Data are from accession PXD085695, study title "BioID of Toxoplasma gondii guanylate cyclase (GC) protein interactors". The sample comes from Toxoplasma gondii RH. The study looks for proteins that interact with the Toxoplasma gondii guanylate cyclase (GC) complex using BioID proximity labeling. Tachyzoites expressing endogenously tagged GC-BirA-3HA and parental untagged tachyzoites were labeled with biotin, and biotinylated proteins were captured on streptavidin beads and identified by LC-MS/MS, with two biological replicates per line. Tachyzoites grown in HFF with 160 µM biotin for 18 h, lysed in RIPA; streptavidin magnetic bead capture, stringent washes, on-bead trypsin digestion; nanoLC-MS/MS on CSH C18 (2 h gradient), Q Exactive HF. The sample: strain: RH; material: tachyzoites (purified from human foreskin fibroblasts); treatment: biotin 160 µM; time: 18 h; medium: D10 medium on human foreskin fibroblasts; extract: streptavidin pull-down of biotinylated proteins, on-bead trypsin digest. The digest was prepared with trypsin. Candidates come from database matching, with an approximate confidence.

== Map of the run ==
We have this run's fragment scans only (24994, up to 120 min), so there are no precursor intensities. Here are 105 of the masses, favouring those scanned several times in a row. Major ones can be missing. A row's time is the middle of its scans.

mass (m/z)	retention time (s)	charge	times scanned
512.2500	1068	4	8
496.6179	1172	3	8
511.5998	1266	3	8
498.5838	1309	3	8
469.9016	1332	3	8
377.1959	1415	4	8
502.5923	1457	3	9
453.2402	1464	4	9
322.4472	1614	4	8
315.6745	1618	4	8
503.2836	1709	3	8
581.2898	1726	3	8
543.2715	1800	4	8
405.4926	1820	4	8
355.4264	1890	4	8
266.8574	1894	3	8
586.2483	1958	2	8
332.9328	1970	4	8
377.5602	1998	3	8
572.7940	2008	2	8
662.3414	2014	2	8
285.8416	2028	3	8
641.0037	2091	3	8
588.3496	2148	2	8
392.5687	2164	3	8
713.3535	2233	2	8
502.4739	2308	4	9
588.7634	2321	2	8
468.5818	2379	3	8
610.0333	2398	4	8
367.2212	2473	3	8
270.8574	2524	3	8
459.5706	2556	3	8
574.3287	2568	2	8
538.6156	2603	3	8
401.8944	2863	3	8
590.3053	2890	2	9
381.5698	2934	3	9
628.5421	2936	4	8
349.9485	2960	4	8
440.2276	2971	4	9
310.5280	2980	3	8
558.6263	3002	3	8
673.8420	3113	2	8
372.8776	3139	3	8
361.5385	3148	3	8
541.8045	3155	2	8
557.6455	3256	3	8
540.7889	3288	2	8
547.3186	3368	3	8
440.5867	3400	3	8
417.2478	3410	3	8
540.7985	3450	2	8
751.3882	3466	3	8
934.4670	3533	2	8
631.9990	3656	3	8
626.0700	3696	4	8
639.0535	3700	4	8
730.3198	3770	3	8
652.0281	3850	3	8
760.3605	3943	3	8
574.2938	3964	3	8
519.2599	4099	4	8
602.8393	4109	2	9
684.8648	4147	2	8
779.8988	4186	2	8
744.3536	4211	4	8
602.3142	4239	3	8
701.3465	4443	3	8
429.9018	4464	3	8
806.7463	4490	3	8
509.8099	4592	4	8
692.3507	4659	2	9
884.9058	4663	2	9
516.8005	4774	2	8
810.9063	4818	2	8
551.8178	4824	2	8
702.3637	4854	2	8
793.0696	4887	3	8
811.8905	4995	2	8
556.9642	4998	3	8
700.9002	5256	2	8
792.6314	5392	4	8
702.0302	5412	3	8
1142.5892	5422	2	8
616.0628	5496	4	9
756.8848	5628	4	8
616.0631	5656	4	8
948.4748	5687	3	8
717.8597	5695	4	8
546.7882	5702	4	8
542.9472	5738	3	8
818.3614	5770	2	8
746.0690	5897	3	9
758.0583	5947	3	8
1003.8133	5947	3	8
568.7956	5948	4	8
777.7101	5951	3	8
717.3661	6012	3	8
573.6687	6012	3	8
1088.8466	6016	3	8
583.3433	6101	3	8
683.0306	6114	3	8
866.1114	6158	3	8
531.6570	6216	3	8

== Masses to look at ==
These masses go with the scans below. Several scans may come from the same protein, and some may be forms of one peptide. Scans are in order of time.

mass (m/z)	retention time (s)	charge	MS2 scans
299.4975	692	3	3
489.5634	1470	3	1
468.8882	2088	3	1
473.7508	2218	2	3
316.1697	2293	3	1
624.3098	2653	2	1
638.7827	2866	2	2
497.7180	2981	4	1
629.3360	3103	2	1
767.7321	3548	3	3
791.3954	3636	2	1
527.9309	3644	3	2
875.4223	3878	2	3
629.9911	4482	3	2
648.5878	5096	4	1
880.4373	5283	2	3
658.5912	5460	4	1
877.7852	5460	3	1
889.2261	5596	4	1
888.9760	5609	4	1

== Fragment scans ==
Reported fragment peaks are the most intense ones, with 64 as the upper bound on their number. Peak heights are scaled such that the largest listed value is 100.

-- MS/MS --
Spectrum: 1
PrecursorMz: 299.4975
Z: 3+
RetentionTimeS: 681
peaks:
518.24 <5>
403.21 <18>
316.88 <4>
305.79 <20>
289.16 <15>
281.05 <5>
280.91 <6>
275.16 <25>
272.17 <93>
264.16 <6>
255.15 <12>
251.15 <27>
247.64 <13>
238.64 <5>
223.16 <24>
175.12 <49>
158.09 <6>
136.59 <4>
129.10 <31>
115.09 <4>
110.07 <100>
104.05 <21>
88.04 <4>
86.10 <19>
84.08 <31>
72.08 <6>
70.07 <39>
Ions assigned: y1 +R 175.12, y2 +P 272.17, y2++ 136.59, y3 +M 403.21, y4 +D 518.24, b2 +HL 251.15, b4++ +KD 247.64, y1-NH3 158.09, y2-NH3 255.15, b4-H2O++ 238.64, a2 223.16, imm P 70.07, imm K-NH3 84.08, imm L/I 86.10, imm D 88.04, imm M 104.05, imm H 110.07
Matches:
1. HLKDMPR (99%)
From: Ribosomal protein L37 (BN1205_092280, B9PNJ9)

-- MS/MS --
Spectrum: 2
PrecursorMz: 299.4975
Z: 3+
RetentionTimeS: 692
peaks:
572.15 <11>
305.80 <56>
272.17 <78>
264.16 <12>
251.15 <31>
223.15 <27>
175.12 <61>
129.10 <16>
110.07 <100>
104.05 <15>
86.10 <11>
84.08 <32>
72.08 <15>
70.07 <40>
The same precursor as scan 1 and at about the same time. Recurring here: that scan's b2, y1 and y2.
Ions assigned: y1 +R 175.12, y2 +P 272.17, b2 +HL 251.15, a2 223.15, imm P 70.07, imm K-NH3 84.08, imm L/I 86.10, imm M 104.05, imm H 110.07
Matches:
1. HLKDMPR (90%)
From: Ribosomal protein L37 (BN1205_092280, B9PNJ9)

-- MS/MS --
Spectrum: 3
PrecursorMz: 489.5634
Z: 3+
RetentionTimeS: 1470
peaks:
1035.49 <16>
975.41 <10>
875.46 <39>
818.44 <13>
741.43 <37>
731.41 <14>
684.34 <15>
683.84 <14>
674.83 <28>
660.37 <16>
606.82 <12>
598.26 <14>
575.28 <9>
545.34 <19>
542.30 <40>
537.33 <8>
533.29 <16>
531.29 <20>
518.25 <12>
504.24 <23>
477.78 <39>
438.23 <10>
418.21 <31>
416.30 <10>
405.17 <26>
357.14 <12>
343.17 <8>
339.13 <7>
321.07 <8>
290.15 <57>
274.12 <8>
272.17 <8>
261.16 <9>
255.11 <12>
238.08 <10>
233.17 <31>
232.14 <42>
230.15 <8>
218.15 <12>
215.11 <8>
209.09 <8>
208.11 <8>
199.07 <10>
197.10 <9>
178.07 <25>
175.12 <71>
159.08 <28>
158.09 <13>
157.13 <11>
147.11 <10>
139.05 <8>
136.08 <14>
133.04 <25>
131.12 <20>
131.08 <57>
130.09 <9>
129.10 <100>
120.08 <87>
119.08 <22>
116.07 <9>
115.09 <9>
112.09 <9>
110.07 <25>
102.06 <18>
Ions assigned: y1 +R 175.12, y3 +IK 416.30, y4 +E 545.34, y5 +D 660.37, y6 +A 731.41, y7 +S 818.44, y8 +G 875.46, y8++ 438.23, y9 +C(cam) 1035.49, y9++ 518.25, y10++ +C(cam) 598.26, b2 +SA 159.08, b3 +L 272.17, y1-NH3 158.09, a2 131.08, imm E 102.06, imm R-NH3 112.09, imm C(cam) 133.04
Matches:
1. SALC(cam)C(cam)GSADEIKR (99%)
From: Sedoheptulose-1,7 bisphosphatase, putative (BN1205_061570, B9PW60)
Another precursor seems to contribute: FLTKGDNNAVDDR, charge 3, m/z 488.91; its peaks: b2 261.16, y2 290.15, y3 405.17, y4 504.24, y5 575.28, y9 975.41

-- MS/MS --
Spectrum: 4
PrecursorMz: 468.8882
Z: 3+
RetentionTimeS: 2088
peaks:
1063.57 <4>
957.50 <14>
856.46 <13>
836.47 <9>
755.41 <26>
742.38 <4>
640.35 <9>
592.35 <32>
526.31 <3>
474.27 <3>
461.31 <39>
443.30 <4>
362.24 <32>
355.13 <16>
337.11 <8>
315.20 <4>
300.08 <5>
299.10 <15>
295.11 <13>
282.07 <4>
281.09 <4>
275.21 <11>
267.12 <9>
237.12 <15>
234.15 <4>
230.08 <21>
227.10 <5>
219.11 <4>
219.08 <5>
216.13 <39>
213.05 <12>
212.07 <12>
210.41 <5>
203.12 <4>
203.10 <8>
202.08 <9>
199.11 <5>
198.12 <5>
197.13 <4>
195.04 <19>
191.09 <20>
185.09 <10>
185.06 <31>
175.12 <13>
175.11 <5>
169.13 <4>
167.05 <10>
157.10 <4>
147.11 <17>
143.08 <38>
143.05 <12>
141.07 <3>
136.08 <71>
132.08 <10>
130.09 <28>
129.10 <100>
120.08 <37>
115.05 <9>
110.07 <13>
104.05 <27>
Ions assigned: y1 +K 147.11, y2 +K 275.21, y3 +S 362.24, y4 +V 461.31, y5 +M 592.35, y6 +Y 755.41, y7 +T 856.46, y8 +T 957.50, b2 +DN 230.08, y1-H2O 129.10, y1-NH3 130.09, y4-H2O 443.30, b2-H2O 212.07, b2-NH3 213.05, b3-H2O 299.10, b3-NH3 300.08, a2 202.08, internal TT-CO 175.11, internal TT-H2O 185.09, internal SM-CO 191.09, internal SK-H2O 198.12, internal TT 203.10, internal SK 216.13, internal SM 219.08, internal YM-CO 267.12, internal YM 295.11, internal VSK 315.20, imm M 104.05, imm Y 136.08
Matches:
1. DNSMTTYMVSKK (99%)
From: Heat shock protein 90 (BN1205_082150, A0A0F7V6Y1)

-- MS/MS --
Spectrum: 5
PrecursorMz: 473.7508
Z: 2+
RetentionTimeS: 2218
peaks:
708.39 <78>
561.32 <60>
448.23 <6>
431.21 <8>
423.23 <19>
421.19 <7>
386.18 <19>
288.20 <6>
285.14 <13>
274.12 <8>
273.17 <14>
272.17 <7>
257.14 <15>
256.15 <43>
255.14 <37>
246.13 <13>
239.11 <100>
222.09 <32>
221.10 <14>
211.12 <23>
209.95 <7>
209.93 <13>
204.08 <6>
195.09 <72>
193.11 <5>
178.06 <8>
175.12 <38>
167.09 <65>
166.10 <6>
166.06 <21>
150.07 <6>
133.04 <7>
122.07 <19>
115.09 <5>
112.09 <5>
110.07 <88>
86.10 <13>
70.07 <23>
Ions assigned: y1 +R 175.12, y2 +I 288.20, y3 +C(cam) 448.23, y4 +L 561.32, y5 +F 708.39, y6++ +H 423.23, b2 +TH 239.11, b3 +F 386.18, y3-NH3 431.21, b2-H2O 221.10, a2 211.12, internal LC(cam)-CO 246.13, internal HF-CO 257.14, internal LC(cam) 274.12, internal HF 285.14, internal FLC(cam) 421.19, imm L/I 86.10, imm H 110.07, imm R-NH3 112.09, imm C(cam) 133.04
Matches:
1. THFLC(cam)IR (99%)
From: Ribosomal protein L37 (BN1205_092280, B9PNJ9)

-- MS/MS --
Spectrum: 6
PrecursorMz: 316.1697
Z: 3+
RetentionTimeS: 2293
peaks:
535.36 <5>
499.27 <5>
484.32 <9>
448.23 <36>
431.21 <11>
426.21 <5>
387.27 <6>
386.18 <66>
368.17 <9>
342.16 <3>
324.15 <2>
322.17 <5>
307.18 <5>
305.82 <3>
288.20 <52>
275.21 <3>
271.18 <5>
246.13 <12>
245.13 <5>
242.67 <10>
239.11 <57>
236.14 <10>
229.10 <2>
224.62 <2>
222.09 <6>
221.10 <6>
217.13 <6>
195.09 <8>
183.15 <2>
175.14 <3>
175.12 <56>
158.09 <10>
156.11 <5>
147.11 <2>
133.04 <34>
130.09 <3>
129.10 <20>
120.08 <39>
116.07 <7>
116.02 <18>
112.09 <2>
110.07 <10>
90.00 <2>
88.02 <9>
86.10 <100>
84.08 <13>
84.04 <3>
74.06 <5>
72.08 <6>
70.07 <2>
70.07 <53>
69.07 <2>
Same neutral mass as scan 5, at another charge. The peaks in common include scan 5's b2, b3, y1, y2 and y3.
Ions assigned: y1 +R 175.12, y2 +I 288.20, y3 +C(cam) 448.23, y3++ 224.62, b2 +TH 239.11, b3 +F 386.18, b4 +L 499.27, y1-NH3 158.09, y2-NH3 271.18, y3-NH3 431.21, b2-H2O 221.10, b3-H2O 368.17, a1 74.06, imm L/I 86.10, imm H 110.07, imm R-NH3 112.09, imm F 120.08, imm C(cam) 133.04
Matches:
1. THFLC(cam)IR (99%)
From: Ribosomal protein L37 (BN1205_092280, B9PNJ9)

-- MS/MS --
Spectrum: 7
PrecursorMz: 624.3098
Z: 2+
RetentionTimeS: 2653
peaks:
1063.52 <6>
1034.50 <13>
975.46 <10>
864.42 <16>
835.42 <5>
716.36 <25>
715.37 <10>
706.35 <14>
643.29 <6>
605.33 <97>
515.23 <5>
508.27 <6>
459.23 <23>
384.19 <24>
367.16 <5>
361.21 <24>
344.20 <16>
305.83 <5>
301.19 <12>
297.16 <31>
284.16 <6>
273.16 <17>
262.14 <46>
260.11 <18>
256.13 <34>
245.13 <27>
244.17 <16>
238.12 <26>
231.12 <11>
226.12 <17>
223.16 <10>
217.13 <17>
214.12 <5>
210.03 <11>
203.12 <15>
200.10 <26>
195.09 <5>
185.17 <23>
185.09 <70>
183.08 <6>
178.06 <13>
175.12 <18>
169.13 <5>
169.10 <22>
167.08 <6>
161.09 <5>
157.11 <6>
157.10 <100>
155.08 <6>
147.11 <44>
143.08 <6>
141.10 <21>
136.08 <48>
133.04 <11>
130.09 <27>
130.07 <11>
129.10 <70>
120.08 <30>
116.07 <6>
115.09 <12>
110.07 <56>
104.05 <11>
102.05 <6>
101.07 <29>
Ions assigned: y1 +K 147.11, y2 +D 262.14, y3 +V 361.21, y4 +F 508.27, y5 +P 605.33, y7 +MQ 864.42, y9 +AQ 1063.52, b2 +SP 185.09, b3 +A 256.13, b4 +Q 384.19, b5 +M 515.23, b6 +Q 643.29, y1-H2O 129.10, y1-NH3 130.09, y6-H2O 715.37, y6-NH3 716.36, y8-NH3 975.46, b2-H2O 167.08, b3-H2O 238.12, b4-NH3 367.16, a2 157.10, internal PA-CO 141.10, internal PA 169.10, internal AQ 200.10, internal PF-CO 217.13, internal QP 226.12, internal PF 245.13, internal QM 260.11, internal PAQ 297.16, internal PFV 344.20, internal PFVD 459.23, imm Q 101.07, imm M 104.05, imm F 120.08
Matches:
1. SPAQMQPFVDK (99%)
From: PUB domain-containing protein (TGVEG_209100, V5B0K8)

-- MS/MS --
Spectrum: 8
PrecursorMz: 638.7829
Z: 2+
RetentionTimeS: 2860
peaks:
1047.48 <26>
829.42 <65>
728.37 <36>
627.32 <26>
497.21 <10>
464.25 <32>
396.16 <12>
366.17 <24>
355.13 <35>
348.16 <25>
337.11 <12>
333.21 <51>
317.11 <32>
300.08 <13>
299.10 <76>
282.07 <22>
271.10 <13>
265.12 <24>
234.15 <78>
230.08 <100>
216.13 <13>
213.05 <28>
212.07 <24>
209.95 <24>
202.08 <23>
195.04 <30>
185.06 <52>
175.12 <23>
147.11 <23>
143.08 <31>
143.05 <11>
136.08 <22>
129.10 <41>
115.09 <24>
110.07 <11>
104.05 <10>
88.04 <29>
Against scan 4, this peptide measures about 128.09 Da lighter. Recurring here: that scan's b2 and y1. Moved by the same mass: that scan's y3 to 234.15 (y2 here), y4 to 333.21 (y3 here), y5 to 464.25 (y4 here), y6 to 627.32 (y5 here), y7 to 728.37 (y6 here).
Ions assigned: y1 +K 147.11, y2 +S 234.15, y3 +V 333.21, y4 +M 464.25, y5 +Y 627.32, y6 +T 728.37, y7 +T 829.42, y9 +SM 1047.48, b2 +DN 230.08, b3 +S 317.11, y1-H2O 129.10, y2-H2O 216.13, b2-H2O 212.07, b2-NH3 213.05, b3-H2O 299.10, b3-NH3 300.08, a1 88.04, a2 202.08, internal TY 265.12, internal TTY-H2O 348.16, internal TTY 366.17, imm M 104.05, imm Y 136.08
Matches:
1. DNSMTTYMVSK (99%)
From: Heat shock protein 90 (BN1205_082150, A0A0F7V6Y1)

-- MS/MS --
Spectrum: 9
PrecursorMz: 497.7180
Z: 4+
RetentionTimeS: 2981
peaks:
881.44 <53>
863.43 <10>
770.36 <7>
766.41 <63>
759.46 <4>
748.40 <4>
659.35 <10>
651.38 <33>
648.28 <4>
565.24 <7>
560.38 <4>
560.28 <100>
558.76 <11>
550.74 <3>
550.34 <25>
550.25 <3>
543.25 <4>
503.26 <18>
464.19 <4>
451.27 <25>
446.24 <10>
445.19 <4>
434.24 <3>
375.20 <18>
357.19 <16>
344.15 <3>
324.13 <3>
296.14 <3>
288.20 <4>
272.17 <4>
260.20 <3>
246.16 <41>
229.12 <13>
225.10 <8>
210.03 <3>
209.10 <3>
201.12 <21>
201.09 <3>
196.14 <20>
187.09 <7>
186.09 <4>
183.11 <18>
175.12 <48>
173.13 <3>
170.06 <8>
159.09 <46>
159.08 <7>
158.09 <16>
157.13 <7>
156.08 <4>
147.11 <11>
Ions assigned: no ion series assigned
Matches: no confident match

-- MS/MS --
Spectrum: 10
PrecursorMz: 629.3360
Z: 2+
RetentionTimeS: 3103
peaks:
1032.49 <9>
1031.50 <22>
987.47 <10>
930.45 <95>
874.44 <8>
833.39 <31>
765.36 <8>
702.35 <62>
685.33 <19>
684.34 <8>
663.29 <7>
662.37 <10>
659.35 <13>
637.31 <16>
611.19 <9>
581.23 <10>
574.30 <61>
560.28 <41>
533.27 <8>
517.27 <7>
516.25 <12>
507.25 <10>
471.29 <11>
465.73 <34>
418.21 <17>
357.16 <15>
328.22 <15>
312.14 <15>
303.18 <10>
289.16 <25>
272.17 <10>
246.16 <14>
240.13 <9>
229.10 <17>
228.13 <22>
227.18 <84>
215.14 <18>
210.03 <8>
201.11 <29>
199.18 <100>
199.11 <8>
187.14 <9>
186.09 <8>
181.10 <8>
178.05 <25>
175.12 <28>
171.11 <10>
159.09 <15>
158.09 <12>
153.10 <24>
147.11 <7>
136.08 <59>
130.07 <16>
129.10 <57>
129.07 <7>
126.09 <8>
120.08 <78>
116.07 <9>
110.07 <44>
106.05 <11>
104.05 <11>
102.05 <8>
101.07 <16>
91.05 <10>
Ions assigned: y1 +R 175.12, y3 +GG 289.16, y4 +E 418.21, y5 +V 517.27, y6 +G 574.30, y7 +Q 702.35, y8 +M 833.39, y9 +P 930.45, y9++ 465.73, y10 +T 1031.50, y10++ 516.25, b2 +IL 227.18, b3 +T 328.22, y1-NH3 158.09, y7-H2O 684.34, y7-NH3 685.33, y10-H2O++ 507.25, a2 199.18, internal TP-CO 171.11, internal TP-H2O 181.10, internal QG 186.09, internal LT-CO 187.14, internal TP 199.11, internal PM-CO 201.11, internal LT 215.14, internal PM 229.10, internal PMQ 357.16, imm Q 101.07, imm E 102.05, imm M 104.05
Matches:
1. ILTPMQGVEGGR (99%)
From: CCT-beta (BN1205_103530, A0A125YLE5)

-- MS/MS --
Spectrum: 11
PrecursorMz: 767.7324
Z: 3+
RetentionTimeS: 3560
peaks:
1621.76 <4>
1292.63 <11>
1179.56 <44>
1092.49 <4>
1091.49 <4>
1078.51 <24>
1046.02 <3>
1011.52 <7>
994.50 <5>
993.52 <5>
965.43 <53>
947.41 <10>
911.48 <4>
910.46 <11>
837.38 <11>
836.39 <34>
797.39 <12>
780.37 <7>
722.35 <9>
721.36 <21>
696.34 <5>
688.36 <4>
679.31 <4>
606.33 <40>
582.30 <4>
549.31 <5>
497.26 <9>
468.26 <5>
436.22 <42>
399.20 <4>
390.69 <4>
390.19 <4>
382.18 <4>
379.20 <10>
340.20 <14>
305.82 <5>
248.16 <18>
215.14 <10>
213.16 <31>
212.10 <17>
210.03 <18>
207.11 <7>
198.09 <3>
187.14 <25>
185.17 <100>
Ions assigned: y2 +TK 248.16, y3 +M 379.20, y4 +G 436.22, y5 +I 549.31, y6 +G 606.33, y7 +D 721.36, y8 +D 836.39, y9 +E 965.43, y10 +I 1078.51, y11 +T 1179.56, y12 +L 1292.63, y15 +NNT 1621.76, b2 +IV 213.16, y9-H2O 947.41, a2 185.17, internal TL-CO 187.14, internal PN 212.10, internal TL 215.14, internal PNK 340.20, internal PNKQ 468.26, internal PNKQN 582.30, internal PNKQNN 696.34
Matches:
1. IVPNKQNNTLTIEDDGIGMTK (99%)
From: Heat shock protein 90 (BN1205_082150, A0A0F7V6Y1)

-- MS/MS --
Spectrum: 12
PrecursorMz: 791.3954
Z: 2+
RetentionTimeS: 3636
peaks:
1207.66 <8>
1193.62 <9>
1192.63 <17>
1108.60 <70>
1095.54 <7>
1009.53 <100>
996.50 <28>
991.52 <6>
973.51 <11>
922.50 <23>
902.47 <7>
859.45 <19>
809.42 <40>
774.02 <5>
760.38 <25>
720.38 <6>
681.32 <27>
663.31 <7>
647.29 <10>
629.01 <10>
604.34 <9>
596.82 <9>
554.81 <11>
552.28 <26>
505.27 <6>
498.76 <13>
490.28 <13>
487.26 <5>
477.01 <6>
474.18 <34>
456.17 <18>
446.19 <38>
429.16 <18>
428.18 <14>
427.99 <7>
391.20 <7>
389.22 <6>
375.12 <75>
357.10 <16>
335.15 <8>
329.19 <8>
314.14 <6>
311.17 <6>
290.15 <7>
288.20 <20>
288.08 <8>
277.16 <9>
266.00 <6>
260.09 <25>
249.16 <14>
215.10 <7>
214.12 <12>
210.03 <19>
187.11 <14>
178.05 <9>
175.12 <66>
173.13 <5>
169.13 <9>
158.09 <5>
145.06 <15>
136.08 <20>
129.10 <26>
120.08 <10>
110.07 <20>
Ions assigned: y1 +R 175.12, y2 +D 290.15, y3 +V 389.22, y4 +Y 552.28, y5 +E 681.32, y6 +K 809.42, y7 +L 922.50, y8 +S 1009.53, y8++ 505.27, y9 +V 1108.60, y9++ 554.81, y10 +V 1207.66, y10++ 604.34, b2 +SG 145.06, b3 +D 260.09, b4 +D 375.12, b5 +V 474.18, y1-NH3 158.09, y5-H2O 663.31, y8-H2O 991.52, b4-H2O 357.10, b5-H2O 456.17, a5 446.19, internal VS 187.11, internal DV 215.10, internal GDD 288.08, imm Y 136.08
Matches:
1. SGDDVVSLKEYVDR (99%)
From: Heat shock protein 90 (BN1205_082150, A0A0F7V6Y1)

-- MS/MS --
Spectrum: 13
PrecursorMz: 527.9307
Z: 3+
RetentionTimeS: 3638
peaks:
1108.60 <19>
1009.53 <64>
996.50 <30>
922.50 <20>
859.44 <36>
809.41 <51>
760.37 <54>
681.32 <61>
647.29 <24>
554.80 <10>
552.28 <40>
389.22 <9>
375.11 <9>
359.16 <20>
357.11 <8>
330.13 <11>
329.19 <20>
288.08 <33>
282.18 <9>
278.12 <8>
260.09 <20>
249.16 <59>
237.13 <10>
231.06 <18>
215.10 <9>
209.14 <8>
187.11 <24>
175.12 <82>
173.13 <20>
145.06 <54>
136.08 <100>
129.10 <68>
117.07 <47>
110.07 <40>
Same neutral mass as scan 12, in a different charge state and at about the same time. The peaks in common include that scan's y3, y4, y5, y6, y7, y8, y9 and y9++.
Ions assigned: y1 +R 175.12, y3 +VD 389.22, y4 +Y 552.28, y5 +E 681.32, y6 +K 809.41, y7 +L 922.50, y8 +S 1009.53, y9 +V 1108.60, y9++ 554.80, b2 +SG 145.06, b3 +D 260.09, b4 +D 375.11, b4-H2O 357.11, a2 117.07, internal VS 187.11, internal DV 215.10, internal DD 231.06, internal GDD 288.08, internal DDV 330.13, imm Y 136.08
Matches:
1. SGDDVVSLKEYVDR (99%)
From: Heat shock protein 90 (BN1205_082150, A0A0F7V6Y1)

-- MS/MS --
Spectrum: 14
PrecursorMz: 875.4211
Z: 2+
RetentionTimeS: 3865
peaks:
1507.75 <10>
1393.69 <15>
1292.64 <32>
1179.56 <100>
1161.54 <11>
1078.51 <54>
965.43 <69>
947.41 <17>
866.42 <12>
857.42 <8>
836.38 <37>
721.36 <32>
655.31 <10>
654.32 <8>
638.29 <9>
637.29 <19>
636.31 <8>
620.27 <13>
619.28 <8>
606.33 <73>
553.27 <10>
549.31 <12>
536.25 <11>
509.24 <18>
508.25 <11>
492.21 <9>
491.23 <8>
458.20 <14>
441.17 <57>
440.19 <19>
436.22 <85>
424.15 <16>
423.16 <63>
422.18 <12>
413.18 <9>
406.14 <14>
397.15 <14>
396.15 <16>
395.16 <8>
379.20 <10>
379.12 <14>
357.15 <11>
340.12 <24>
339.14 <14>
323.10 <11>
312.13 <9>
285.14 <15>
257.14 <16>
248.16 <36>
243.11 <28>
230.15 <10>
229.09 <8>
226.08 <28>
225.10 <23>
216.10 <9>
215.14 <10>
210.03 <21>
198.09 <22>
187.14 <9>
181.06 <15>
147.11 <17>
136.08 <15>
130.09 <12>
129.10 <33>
Against scan 11, the neutral mass is about 551.35 Da lighter. Shared peaks include scan 11's y5, y6, y7, y8, y9, y10, y11 and y12.
Ions assigned: y1 +K 147.11, y2 +T 248.16, y3 +M 379.20, y4 +G 436.22, y5 +I 549.31, y6 +G 606.33, y7 +D 721.36, y8 +D 836.38, y9 +E 965.43, y10 +I 1078.51, y11 +T 1179.56, y12 +L 1292.64, y13 +T 1393.69, y14 +N 1507.75, b2 +QN 243.11, b3 +N 357.15, b4 +T 458.20, y1-H2O 129.10, y1-NH3 130.09, y2-H2O 230.15, y9-H2O 947.41, y11-H2O 1161.54, b2-H2O 225.10, b2-NH3 226.08, b3-H2O 339.14, b3-NH3 340.12, b4-H2O 440.19, b4-NH3 441.17, b5-H2O 553.27, b6-H2O 654.32, b6-NH3 655.31, p-H2O++ 866.42, internal TL-CO 187.14, internal NT-H2O 198.09, internal TL 215.14, internal NT 216.10, internal NN 229.09
Matches:
1. QNNTLTIEDDGIGMTK (99%)
From: Heat shock protein 90 (BN1205_082150, A0A0F7V6Y1)

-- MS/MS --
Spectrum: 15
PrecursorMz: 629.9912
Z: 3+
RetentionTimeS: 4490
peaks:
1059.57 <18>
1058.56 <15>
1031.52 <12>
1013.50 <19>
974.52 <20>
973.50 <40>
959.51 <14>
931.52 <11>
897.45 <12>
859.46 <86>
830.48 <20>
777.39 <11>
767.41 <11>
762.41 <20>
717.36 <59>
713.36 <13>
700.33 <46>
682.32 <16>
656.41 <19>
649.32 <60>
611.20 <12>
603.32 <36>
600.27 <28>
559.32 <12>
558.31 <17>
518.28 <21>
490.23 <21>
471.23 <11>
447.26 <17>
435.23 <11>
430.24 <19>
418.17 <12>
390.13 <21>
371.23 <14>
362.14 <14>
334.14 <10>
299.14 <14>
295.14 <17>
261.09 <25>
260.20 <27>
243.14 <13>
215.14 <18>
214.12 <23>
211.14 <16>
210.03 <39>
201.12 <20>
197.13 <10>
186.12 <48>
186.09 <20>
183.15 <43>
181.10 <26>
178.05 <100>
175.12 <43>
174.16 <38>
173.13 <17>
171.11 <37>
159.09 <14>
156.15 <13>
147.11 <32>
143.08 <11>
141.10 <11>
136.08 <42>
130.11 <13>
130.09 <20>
Ions assigned: y1 +K 147.11, y2 +L 260.20, y4 +EE 518.28, y5 +M 649.32, y6 +I 762.41, y7 +P 859.46, y7++ 430.24, y8 +N 973.50, b3++ +KTM 181.10, b4 +E 490.23, b5 +I 603.32, b6 +N 717.36, y1-NH3 130.09, y3-H2O 371.23, b6-NH3 700.33, b8-H2O 897.45, internal TME 362.14, internal MEE 390.13, internal PIME 471.23, internal PIMEE 600.27, internal PIMEEL 713.36
Matches:
1. KTMEINPTNPIMEELK (99%)
From: Heat shock protein 90 (BN1205_082150, A0A0F7V6Y1)

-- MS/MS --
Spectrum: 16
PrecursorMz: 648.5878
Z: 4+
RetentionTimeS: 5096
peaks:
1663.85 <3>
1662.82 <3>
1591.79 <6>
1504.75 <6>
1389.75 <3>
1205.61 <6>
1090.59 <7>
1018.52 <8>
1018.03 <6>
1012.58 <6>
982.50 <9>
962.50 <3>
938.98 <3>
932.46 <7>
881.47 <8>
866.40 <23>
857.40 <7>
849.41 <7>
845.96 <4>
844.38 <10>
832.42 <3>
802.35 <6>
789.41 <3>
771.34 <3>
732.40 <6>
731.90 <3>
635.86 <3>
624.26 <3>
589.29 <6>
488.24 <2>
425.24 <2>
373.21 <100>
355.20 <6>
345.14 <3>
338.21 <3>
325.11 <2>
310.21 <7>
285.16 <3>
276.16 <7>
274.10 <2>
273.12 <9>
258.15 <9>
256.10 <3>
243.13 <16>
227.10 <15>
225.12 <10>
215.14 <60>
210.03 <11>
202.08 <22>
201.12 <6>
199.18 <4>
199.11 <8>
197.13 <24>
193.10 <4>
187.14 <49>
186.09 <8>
Ions assigned: y2 +EK 276.16, y3 +P 373.21, y4 +D 488.24, y5 +T 589.29, y12++ 731.90, y13++ +D 789.41, y14++ +L 845.96, y15++ +A 881.47, y16++ +D 938.98, y17++ +S 982.50, y18++ +A 1018.03, b2 +EL 243.13, y2-H2O 258.15, y3-H2O 355.20, b2-H2O 225.12, b3-H2O 338.21, b4-H2O 425.24, a2 215.14, internal NA 186.09, internal PE-CO 199.11, internal IS 201.12, internal SN 202.08, internal PE 227.10, internal ASD-H2O 256.10, internal SNA 273.12, internal ASD 274.10, internal ASDA 345.14
Matches:
1. ELISNASDALDKIRYEAITDPEK (99%)
From: Heat shock protein 90 (BN1205_082150, A0A0F7V6Y1)

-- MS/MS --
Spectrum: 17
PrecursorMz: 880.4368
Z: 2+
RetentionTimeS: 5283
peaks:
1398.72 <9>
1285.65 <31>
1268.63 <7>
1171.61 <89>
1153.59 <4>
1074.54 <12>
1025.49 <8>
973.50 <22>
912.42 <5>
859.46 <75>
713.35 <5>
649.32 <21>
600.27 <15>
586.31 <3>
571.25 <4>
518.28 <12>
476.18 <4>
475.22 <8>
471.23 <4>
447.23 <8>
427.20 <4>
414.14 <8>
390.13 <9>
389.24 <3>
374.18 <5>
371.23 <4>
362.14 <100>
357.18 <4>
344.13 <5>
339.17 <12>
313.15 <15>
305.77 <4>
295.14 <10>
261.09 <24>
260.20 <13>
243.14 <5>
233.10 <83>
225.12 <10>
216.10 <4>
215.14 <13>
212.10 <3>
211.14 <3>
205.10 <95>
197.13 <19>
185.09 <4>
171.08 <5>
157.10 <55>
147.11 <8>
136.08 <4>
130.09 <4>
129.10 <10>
Against scan 15, this peptide measures about 128.09 Da lighter. Shared peaks include scan 15's y1, y2, y4, y5, y7 and y8. Shifted by that mass: scan 15's b4 to 362.14 (b3 here), b5 to 475.22 (b4 here).
Ions assigned: y1 +K 147.11, y2 +L 260.20, y3 +E 389.24, y4 +E 518.28, y5 +M 649.32, y7 +PI 859.46, y8 +N 973.50, y9 +T 1074.54, y10 +P 1171.61, y10++ 586.31, y11 +N 1285.65, b2 +TM 233.10, b3 +E 362.14, b4 +I 475.22, y1-H2O 129.10, y1-NH3 130.09, y3-H2O 371.23, y10-H2O 1153.59, y11-NH3 1268.63, b3-H2O 344.13, b5-H2O 571.25, a2 205.10, a4 447.23, internal PI 211.14, internal NP 212.10, internal EI-CO 215.14, internal TN 216.10, internal EI-H2O 225.12, internal EI 243.14, internal ME 261.09, internal NPT-H2O 295.14, internal NPT 313.15, internal EIN-H2O 339.17, internal EIN 357.18, internal MEI 374.18, internal MEE 390.13, internal NPTN 427.20, internal PIME 471.23, internal PIMEE 600.27, internal PIMEEL 713.35
Matches:
1. TMEINPTNPIMEELK (99%)
From: Heat shock protein 90 (BN1205_082150, A0A0F7V6Y1)

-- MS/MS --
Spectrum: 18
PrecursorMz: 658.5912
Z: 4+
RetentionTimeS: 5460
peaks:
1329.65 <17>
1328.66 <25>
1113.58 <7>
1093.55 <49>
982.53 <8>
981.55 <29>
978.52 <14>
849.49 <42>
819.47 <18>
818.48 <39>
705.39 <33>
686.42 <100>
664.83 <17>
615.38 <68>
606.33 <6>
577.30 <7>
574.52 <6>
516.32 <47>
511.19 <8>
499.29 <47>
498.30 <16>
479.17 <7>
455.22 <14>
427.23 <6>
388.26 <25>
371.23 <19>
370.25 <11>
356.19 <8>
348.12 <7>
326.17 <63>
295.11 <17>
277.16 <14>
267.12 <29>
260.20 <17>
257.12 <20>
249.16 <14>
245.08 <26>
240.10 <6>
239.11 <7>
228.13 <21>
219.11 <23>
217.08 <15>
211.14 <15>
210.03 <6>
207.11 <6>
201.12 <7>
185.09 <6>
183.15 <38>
Ions assigned: y2 +LK 260.20, y3 +Q 388.26, y4 +Q 516.32, y5 +V 615.38, y6 +A 686.42, y7 +Y 849.49, y8 +E 978.52, y9 +D 1093.55, b5 606.33, b6 +V 705.39, b7 +I 818.48, b8 +Y 981.55, b11 +MTD 1328.66, b11++ 664.83, y3-H2O 370.25, y3-NH3 371.23, y4-H2O 498.30, y4-NH3 499.29, internal PI-CO 183.15, internal PI 211.14, internal TD 217.08, internal VQ 228.13, internal DE 245.08, internal IY-CO 249.16, internal QQ 257.12, internal YM-CO 267.12, internal IY 277.16, internal YM 295.11, internal DPI 326.17, internal MTD 348.12, internal VQQ 356.19, internal PIDE 455.22, internal YMTD 511.19
Matches:
1. KKGYEVIYMTDPIDEYAVQQLK (99%)
From: Heat shock protein 90 (BN1205_082150, A0A0F7V6Y1)

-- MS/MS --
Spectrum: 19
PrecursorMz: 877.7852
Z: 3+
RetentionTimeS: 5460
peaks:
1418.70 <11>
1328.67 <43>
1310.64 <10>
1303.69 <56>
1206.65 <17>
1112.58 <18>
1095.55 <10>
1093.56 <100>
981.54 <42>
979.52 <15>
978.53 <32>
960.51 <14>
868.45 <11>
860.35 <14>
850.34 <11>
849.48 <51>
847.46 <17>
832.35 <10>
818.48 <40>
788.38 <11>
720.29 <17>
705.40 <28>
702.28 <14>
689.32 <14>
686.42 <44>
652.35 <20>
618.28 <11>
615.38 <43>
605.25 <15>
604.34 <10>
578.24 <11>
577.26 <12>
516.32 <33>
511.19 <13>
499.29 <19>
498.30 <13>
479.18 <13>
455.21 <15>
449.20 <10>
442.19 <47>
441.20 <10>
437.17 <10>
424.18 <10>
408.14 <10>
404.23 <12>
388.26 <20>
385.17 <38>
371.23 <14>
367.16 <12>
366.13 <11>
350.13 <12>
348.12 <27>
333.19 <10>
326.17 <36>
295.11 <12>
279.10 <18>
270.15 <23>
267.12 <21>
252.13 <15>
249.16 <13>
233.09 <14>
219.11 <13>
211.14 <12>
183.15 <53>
Same neutral mass as scan 18, in a different charge state and at about the same time. Shared peaks include that scan's b11, y3, y4, y5, y6, y7, y8 and y9.
Ions assigned: y3 +QLK 388.26, y4 +Q 516.32, y5 +V 615.38, y6 +A 686.42, y7 +Y 849.48, y8 +E 978.53, y9 +D 1093.56, y10 +I 1206.65, y11 +P 1303.69, y11++ 652.35, b6 705.40, b7 +I 818.48, b8 +Y 981.54, b9 +M 1112.58, b11 +TD 1328.67, y3-NH3 371.23, y4-H2O 498.30, y4-NH3 499.29, y8-H2O 960.51, b9-NH3 1095.55, b11-H2O 1310.64, internal PI-CO 183.15, internal PI 211.14, internal YM-CO 267.12, internal YM 295.11, internal DPI 326.17, internal MTD 348.12, internal GYE 350.13, internal DEY 408.14, internal DPID 441.20, internal GYEV 449.20, internal PIDE 455.21, internal DEYA 479.18, internal YMTD 511.19, internal PIDEY 618.28, internal PIDEYA 689.32
Matches:
1. KKGYEVIYMTDPIDEYAVQQLK (99%)
From: Heat shock protein 90 (BN1205_082150, A0A0F7V6Y1)

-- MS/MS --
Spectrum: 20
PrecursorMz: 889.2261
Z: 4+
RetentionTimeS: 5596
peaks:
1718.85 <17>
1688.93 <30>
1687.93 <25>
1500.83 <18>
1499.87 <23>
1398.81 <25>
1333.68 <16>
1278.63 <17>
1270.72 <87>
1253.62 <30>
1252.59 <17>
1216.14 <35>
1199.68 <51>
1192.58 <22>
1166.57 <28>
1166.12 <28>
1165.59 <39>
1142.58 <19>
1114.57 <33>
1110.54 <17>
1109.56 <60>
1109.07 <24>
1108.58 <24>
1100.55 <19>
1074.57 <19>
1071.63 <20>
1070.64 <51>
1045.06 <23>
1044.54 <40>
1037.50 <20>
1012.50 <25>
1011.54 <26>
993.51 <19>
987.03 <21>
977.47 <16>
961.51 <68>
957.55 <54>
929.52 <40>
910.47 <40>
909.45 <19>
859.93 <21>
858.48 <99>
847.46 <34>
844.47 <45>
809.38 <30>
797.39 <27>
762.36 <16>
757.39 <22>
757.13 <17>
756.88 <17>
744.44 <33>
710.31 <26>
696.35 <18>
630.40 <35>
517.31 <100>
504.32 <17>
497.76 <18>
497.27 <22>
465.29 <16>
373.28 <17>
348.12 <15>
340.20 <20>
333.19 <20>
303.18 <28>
Ions assigned: y5 517.31, y6 +L 630.40, y7 +N 744.44, y8 +N 858.48, y9 +V 957.55, y10 +L 1070.64, y11 +E 1199.68, y12 +A 1270.72, y13 +K 1398.81, y14 +T 1499.87, y16 +GM 1687.93, y16++ 844.47, y18++ +GI 929.52, y19++ +D 987.03, y20++ +D 1044.54, y21++ +E 1109.07, y23++ +TI 1216.14, y21-NH3++ 1100.55, internal PNK 340.20, internal PNKQNN 696.35, y21++ 13C 1109.56, y16 13C 1688.93
Matches:
1. IVPNKQNNTLTIEDDGIGMTKAELVNNLGTIAR as its M+1 isotope (90%)
From: Heat shock protein 90 (BN1205_082150, A0A0F7V6Y1)

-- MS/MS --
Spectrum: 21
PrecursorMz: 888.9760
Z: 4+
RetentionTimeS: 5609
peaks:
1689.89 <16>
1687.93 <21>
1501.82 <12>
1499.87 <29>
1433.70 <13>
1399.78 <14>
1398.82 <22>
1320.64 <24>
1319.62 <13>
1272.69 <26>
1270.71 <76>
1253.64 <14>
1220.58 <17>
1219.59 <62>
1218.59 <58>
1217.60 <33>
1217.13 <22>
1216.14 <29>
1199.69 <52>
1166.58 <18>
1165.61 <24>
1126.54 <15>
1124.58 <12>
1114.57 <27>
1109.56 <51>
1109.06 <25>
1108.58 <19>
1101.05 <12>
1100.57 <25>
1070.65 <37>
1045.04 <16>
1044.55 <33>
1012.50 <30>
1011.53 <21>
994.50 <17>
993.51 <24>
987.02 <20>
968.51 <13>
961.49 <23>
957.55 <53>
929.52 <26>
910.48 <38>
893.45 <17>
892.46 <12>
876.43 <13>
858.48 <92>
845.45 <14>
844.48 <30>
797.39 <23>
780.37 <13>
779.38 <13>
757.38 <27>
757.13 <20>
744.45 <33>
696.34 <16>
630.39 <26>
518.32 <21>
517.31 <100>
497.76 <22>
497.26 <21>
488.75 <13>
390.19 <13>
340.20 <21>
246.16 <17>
Ions assigned: y2 +AR 246.16, y5 +GTI 517.31, y6 +L 630.39, y7 +N 744.45, y8 +N 858.48, y9 +V 957.55, y10 +L 1070.65, y11 +E 1199.69, y12 +A 1270.71, y13 +K 1398.82, y14 +T 1499.87, y16 +GM 1687.93, y16++ 844.48, y18++ +GI 929.52, y19++ +D 987.02, y20++ +D 1044.55, y21++ +E 1109.06, y22++ +I 1165.61, y23++ +T 1216.14, y24++ +L 1272.69, b32++ 1689.89, y21-NH3++ 1100.57, internal PNK 340.20, internal PNKQNN 696.34, y21++ 13C 1109.56
Matches:
1. IVPNKQNNTLTIEDDGIGMTKAELVNNLGTIAR (99%)
From: Heat shock protein 90 (BN1205_082150, A0A0F7V6Y1)

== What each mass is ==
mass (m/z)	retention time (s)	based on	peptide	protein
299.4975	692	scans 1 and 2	HLKDMPR	Ribosomal protein L37 (B9PNJ9)
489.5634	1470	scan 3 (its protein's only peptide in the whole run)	SALC(cam)C(cam)GSADEIKR	Sedoheptulose-1,7 bisphosphatase, putative (B9PW60) (rests on one peptide)
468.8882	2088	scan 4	DNSMTTYMVSKK	Heat shock protein 90 (A0A0F7V6Y1)
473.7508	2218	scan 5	THFLC(cam)IR	Ribosomal protein L37 (B9PNJ9)
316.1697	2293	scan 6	THFLC(cam)IR	Ribosomal protein L37 (B9PNJ9)
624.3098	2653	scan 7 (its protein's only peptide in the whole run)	SPAQMQPFVDK	PUB domain-containing protein (V5B0K8) (rests on one peptide)
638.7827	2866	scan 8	DNSMTTYMVSK	Heat shock protein 90 (A0A0F7V6Y1)
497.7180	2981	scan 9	unlabelled	-
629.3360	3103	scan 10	ILTPMQGVEGGR	CCT-beta (A0A125YLE5)
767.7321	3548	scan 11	IVPNKQNNTLTIEDDGIGMTK	Heat shock protein 90 (A0A0F7V6Y1)
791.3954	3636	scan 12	SGDDVVSLKEYVDR	Heat shock protein 90 (A0A0F7V6Y1)
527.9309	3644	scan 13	SGDDVVSLKEYVDR	Heat shock protein 90 (A0A0F7V6Y1)
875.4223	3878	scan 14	QNNTLTIEDDGIGMTK	Heat shock protein 90 (A0A0F7V6Y1)
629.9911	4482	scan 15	KTMEINPTNPIMEELK	Heat shock protein 90 (A0A0F7V6Y1)
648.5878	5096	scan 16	ELISNASDALDKIRYEAITDPEK	Heat shock protein 90 (A0A0F7V6Y1)
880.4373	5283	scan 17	TMEINPTNPIMEELK	Heat shock protein 90 (A0A0F7V6Y1)
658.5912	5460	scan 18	KKGYEVIYMTDPIDEYAVQQLK	Heat shock protein 90 (A0A0F7V6Y1)
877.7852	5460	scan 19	KKGYEVIYMTDPIDEYAVQQLK	Heat shock protein 90 (A0A0F7V6Y1)
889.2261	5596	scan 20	IVPNKQNNTLTIEDDGIGMTKAELVNNLGTIAR as its M+1 isotope	Heat shock protein 90 (A0A0F7V6Y1)
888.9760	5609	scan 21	IVPNKQNNTLTIEDDGIGMTKAELVNNLGTIAR	Heat shock protein 90 (A0A0F7V6Y1)

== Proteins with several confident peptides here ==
- Scans 1, 2, 5 and 6: 2 peptides of Ribosomal protein L37 (BN1205_092280, B9PNJ9). These scans cover residues 18-24 and 69-75 of its 98 residues.
- Scans 4, 8, 11, 12, 13, 14, 15, 16, 17, 18, 19, 20 and 21: 10 peptides of Heat shock protein 90 (BN1205_082150, A0A0F7V6Y1). These scans cover residues 34-56, 67-99, 447-460, 490-511 and 598-624 of its 708 residues.